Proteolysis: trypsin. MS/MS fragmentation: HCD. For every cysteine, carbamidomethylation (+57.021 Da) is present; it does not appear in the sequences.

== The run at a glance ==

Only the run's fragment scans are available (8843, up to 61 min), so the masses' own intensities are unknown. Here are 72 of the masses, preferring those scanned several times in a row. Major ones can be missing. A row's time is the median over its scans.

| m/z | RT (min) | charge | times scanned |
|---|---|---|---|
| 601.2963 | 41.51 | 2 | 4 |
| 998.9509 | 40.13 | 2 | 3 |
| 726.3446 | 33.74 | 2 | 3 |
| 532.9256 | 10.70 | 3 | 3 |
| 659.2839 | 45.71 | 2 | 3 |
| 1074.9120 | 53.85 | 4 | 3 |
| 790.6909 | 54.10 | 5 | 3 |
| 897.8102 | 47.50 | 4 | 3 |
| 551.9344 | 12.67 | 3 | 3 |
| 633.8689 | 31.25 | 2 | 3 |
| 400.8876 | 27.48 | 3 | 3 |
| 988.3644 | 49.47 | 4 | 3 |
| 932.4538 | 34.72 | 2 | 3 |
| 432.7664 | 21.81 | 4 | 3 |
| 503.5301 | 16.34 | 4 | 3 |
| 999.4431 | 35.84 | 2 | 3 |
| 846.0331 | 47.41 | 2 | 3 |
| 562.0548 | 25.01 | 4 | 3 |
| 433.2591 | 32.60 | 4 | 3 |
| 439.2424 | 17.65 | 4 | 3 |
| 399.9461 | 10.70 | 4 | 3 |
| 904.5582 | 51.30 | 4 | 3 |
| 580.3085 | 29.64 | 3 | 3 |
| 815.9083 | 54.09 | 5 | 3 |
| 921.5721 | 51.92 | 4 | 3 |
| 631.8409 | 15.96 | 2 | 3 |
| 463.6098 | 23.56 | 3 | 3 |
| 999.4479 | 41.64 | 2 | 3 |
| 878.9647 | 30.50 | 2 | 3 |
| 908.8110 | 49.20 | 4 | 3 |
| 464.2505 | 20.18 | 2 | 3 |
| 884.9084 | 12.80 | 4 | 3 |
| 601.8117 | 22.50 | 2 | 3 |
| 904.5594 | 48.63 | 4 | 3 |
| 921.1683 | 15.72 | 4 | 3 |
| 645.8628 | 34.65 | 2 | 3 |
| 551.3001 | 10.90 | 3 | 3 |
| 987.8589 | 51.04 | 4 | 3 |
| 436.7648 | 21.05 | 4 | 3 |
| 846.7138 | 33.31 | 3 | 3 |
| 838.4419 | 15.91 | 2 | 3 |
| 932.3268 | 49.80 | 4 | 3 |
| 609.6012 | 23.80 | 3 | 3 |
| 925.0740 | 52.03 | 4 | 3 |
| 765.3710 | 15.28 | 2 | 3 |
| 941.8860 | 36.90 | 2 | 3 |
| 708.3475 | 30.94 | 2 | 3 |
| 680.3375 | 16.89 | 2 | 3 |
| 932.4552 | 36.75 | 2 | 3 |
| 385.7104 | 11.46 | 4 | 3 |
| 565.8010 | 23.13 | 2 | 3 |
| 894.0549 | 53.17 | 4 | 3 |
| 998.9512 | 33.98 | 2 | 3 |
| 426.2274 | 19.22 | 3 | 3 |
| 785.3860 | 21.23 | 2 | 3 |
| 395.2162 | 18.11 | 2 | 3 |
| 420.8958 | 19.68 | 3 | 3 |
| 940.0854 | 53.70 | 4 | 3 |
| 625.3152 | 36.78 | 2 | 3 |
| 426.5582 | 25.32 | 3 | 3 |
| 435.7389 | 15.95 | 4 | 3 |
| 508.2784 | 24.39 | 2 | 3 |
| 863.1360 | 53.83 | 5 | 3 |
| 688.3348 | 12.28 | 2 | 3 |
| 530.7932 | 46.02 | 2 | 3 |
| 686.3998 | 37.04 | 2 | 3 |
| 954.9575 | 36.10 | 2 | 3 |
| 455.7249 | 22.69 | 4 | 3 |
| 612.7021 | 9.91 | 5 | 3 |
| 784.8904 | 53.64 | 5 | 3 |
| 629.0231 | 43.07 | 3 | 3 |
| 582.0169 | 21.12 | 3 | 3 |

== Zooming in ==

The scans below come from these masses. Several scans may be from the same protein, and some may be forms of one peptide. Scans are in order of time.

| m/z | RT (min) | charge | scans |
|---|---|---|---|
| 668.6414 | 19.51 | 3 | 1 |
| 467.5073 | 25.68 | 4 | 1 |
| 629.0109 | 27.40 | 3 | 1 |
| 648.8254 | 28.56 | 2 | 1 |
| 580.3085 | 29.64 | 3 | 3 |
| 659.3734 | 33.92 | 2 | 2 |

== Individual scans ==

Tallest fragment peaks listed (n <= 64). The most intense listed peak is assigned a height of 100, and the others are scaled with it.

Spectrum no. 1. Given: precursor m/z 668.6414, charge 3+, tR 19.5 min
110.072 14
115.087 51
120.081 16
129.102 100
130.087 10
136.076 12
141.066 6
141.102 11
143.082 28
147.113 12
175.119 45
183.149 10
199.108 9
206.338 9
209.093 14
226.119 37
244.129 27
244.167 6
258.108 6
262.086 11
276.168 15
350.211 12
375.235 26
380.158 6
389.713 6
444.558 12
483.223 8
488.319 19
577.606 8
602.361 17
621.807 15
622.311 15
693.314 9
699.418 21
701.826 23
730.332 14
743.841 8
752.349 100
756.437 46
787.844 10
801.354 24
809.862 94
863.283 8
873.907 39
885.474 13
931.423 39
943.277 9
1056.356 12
ID: AADKDTCFSTEGPNLVTR, carrying a sodium ion in place of a proton (+21.982 Da) at an undetermined site [fairly high, 90%]
Marked peaks:
752.349 y(13)++
809.862 y(14)++
115.087 a(2)
756.437 y(7)
175.119 y(1)
873.907 y(15)++
931.423 y(16)++
143.082 b(2)
244.129 internal-DK
375.235 y(3)
801.354 y(14)-NH3++
701.826 y(12)++
699.418 y(6)
488.319 y(4)
602.361 y(5)
120.081 F immonium
276.168 y(2)
622.311 y(11)++ iso1
621.807 y(11)++
350.211 y(6)++
262.086 internal-TC
693.314 y(12)-NH3++
743.841 y(13)-NH3++
483.223 b(5)-H2O
258.108 b(3)

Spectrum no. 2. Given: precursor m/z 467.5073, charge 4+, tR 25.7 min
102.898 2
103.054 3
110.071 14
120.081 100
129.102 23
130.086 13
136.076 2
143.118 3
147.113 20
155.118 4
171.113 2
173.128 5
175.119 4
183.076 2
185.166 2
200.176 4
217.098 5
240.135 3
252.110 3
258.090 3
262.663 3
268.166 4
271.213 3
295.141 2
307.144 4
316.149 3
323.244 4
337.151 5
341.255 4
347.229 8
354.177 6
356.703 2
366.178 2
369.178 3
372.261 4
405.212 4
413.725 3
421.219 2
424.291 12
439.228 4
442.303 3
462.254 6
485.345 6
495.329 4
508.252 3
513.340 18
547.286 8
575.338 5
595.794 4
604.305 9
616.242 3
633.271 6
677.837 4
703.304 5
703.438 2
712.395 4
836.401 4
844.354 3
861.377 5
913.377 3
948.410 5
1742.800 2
ID: KVITAFND[-18.0106]GLNHLDSLK [fairly high, 85%]
Marked peaks:
120.081 F immonium
129.102 y(1)-H2O
147.113 y(1)
513.340 b(5)
110.071 H immonium
130.086 y(1)-NH3
424.291 b(4)-H2O
604.305 y(11)++
547.286 y(10)++
347.229 y(3)
462.254 y(4)
485.345 a(5)
575.338 y(5)
341.255 b(3)
712.395 y(6)
323.244 b(3)-H2O
677.837 y(12)++
495.329 b(5)-H2O
200.176 a(2)
405.212 y(7)-NH3++
595.794 y(11)-NH3++
442.303 b(4)
413.725 y(7)++
316.149 internal-LDS
143.118 internal-GL-CO
252.110 internal-NH
356.703 y(6)++
366.178 internal-HLD
171.113 internal-GL

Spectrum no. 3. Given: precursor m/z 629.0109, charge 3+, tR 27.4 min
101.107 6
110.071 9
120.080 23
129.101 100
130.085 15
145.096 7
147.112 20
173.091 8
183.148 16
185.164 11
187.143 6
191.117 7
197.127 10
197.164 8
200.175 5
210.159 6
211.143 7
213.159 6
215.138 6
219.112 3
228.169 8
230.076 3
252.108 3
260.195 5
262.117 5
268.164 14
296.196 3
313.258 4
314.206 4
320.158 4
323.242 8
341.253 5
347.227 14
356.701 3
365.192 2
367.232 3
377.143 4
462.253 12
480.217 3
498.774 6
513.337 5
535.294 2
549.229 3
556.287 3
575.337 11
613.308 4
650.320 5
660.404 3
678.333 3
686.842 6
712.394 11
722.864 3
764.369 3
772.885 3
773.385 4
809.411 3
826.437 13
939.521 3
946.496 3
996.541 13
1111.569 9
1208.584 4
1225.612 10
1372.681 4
Relative to scan 2, the neutral mass is about 18.01 Da heavier. Shared peaks include scan 2's b(3), b(5), y(1), y(3), y(4), y(5), y(6) and y(6)++. Moved by the same mass, divided by the ion's charge: that scan's y(10)++ to 556.287, y(11)++ to 613.308, y(12)++ to 686.842.
ID: KVITAFNDGLNHLDSLK [high, 99%]
Marked peaks:
129.101 y(1)-H2O
120.080 F immonium
147.112 y(1)
130.085 y(1)-NH3
347.227 y(3)
826.437 y(7)
996.541 y(9)
462.253 y(4)
575.337 y(5)
185.164 internal-VI-CO
712.394 y(6)
197.127 internal-IT-H2O
1225.612 y(11)
110.071 H immonium
1111.569 y(10)
173.091 internal-TA
323.242 b(3)-H2O
228.169 b(2)
145.096 internal-TA-CO
191.117 internal-AF-CO
211.143 b(2)-NH3
210.159 b(2)-H2O
215.138 internal-IT
187.143 internal-IT-CO
686.842 y(12)++
213.159 internal-VI
498.774 y(9)++
101.107 a(1)
341.253 b(3)
262.117 internal-FN
260.195 y(2)
513.337 b(5)
200.175 a(2)
313.258 a(3)
320.158 internal-TAF
1208.584 y(11)-NH3
314.206 internal-VIT
613.308 y(11)++
377.143 internal-FND
1372.681 y(12)
773.385 y(14)++ iso1
356.701 y(6)++
252.108 internal-NH
219.112 internal-AF
764.369 y(14)-NH3++
772.885 y(14)++
480.217 internal-NHLD
946.496 b(9)
809.411 y(7)-NH3
678.333 y(12)-NH3++
660.404 b(6)
296.196 internal-VIT-H2O
230.076 internal-ND
556.287 y(10)++
939.521 y(8)
365.192 internal-LNH

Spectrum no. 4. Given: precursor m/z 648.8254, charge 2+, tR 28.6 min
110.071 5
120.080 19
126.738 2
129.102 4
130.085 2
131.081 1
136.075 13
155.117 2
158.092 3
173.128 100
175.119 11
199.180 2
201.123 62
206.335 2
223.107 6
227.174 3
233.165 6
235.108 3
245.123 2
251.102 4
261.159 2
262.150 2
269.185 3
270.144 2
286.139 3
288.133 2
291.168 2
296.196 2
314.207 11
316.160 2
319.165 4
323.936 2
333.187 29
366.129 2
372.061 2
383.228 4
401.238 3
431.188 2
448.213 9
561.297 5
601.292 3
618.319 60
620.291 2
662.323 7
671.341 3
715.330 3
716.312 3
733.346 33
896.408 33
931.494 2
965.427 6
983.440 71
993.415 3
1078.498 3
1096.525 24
ID: IISSFTPSSDSR [fairly high, 90%]
Marked peaks:
983.440 y(9)
896.408 y(8)
120.080 F immonium
175.119 y(1)
314.207 b(3)
965.427 y(9)-H2O
383.228 b(4)-H2O
286.139 internal-TPS
401.238 b(4)
227.174 b(2)
158.092 y(1)-NH3
245.123 y(2)-NH3
262.150 y(2)
296.196 b(3)-H2O
199.180 a(2)

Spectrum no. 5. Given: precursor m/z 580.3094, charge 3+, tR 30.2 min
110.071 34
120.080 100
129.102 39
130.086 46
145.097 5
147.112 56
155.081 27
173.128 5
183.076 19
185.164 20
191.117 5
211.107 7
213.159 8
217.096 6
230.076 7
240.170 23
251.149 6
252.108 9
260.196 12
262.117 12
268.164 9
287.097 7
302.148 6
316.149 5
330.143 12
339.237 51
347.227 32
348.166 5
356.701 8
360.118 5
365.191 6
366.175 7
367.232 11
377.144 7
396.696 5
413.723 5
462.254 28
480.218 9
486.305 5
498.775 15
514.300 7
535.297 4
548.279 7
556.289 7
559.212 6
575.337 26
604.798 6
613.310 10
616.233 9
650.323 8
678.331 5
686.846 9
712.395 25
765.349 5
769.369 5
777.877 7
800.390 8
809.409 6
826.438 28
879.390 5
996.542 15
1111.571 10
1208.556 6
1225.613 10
Compared with scan 2, the neutral mass is about 128.09 Da lighter. The peaks in common include that scan's y(1), y(3), y(4), y(5), y(6), y(6)++ and y(7)++. Moved by the same mass: that scan's b(3) to 213.159 (b(2) here).
ID: VIT[-18.0106]AFNDGLNHLDSLK [fairly high, 85%]
Marked peaks:
120.080 F immonium
147.112 y(1)
339.237 a(4)
130.086 y(1)-NH3
129.102 y(1)-H2O
110.071 H immonium
347.227 y(3)
826.438 y(7)
462.254 y(4)
155.081 internal-T[-18.0106]A
575.337 y(5)
712.395 y(6)
185.164 a(2)
996.542 y(9)
498.775 y(9)++
260.196 y(2)
262.117 internal-FN
367.232 b(4)
613.310 y(11)++
1111.571 y(10)
1225.613 y(11)
268.164 internal-IT[-18.0106]A
686.846 y(12)++
252.108 internal-NH
480.218 internal-NHLD
356.701 y(6)++
213.159 b(2)
800.390 b(8)
366.175 internal-HLD
230.076 internal-ND
556.289 y(10)++
287.097 internal-NDG
514.300 b(5)
377.144 internal-FND
604.798 y(11)-NH3++
365.191 internal-LNH
809.409 y(7)-NH3
302.148 internal-T[-18.0106]AF
251.149 internal-HL
316.149 internal-LDS
413.723 y(7)++
678.331 y(12)-NH3++
486.305 a(5)

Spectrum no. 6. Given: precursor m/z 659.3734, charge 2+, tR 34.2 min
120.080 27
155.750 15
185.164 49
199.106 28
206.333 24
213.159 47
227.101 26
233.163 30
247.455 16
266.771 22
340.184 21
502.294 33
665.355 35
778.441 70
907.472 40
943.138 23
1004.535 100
ID: VLTPELYAE[+14.0157]LR [fairly high, 85%]
Marked peaks:
1004.535 y(8)
778.441 y(6)
185.164 a(2)
213.159 b(2)
907.472 y(7)
665.355 y(5)
502.294 y(4)
199.106 internal-TP
227.101 internal-PE
340.184 internal-PEL

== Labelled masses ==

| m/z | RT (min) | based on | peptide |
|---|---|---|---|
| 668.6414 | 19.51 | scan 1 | AADKDTCFSTEGPNLVTR plus a sodium ion in place of a proton (+21.982 Da), site not determined |
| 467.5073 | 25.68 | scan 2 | KVITAFND[-18.0106]GLNHLDSLK |
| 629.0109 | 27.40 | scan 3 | KVITAFNDGLNHLDSLK |
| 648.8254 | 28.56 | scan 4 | IISSFTPSSDSR |
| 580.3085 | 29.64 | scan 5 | VIT[-18.0106]AFNDGLNHLDSLK |
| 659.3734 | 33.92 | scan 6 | VLTPELYAE[+14.0157]LR |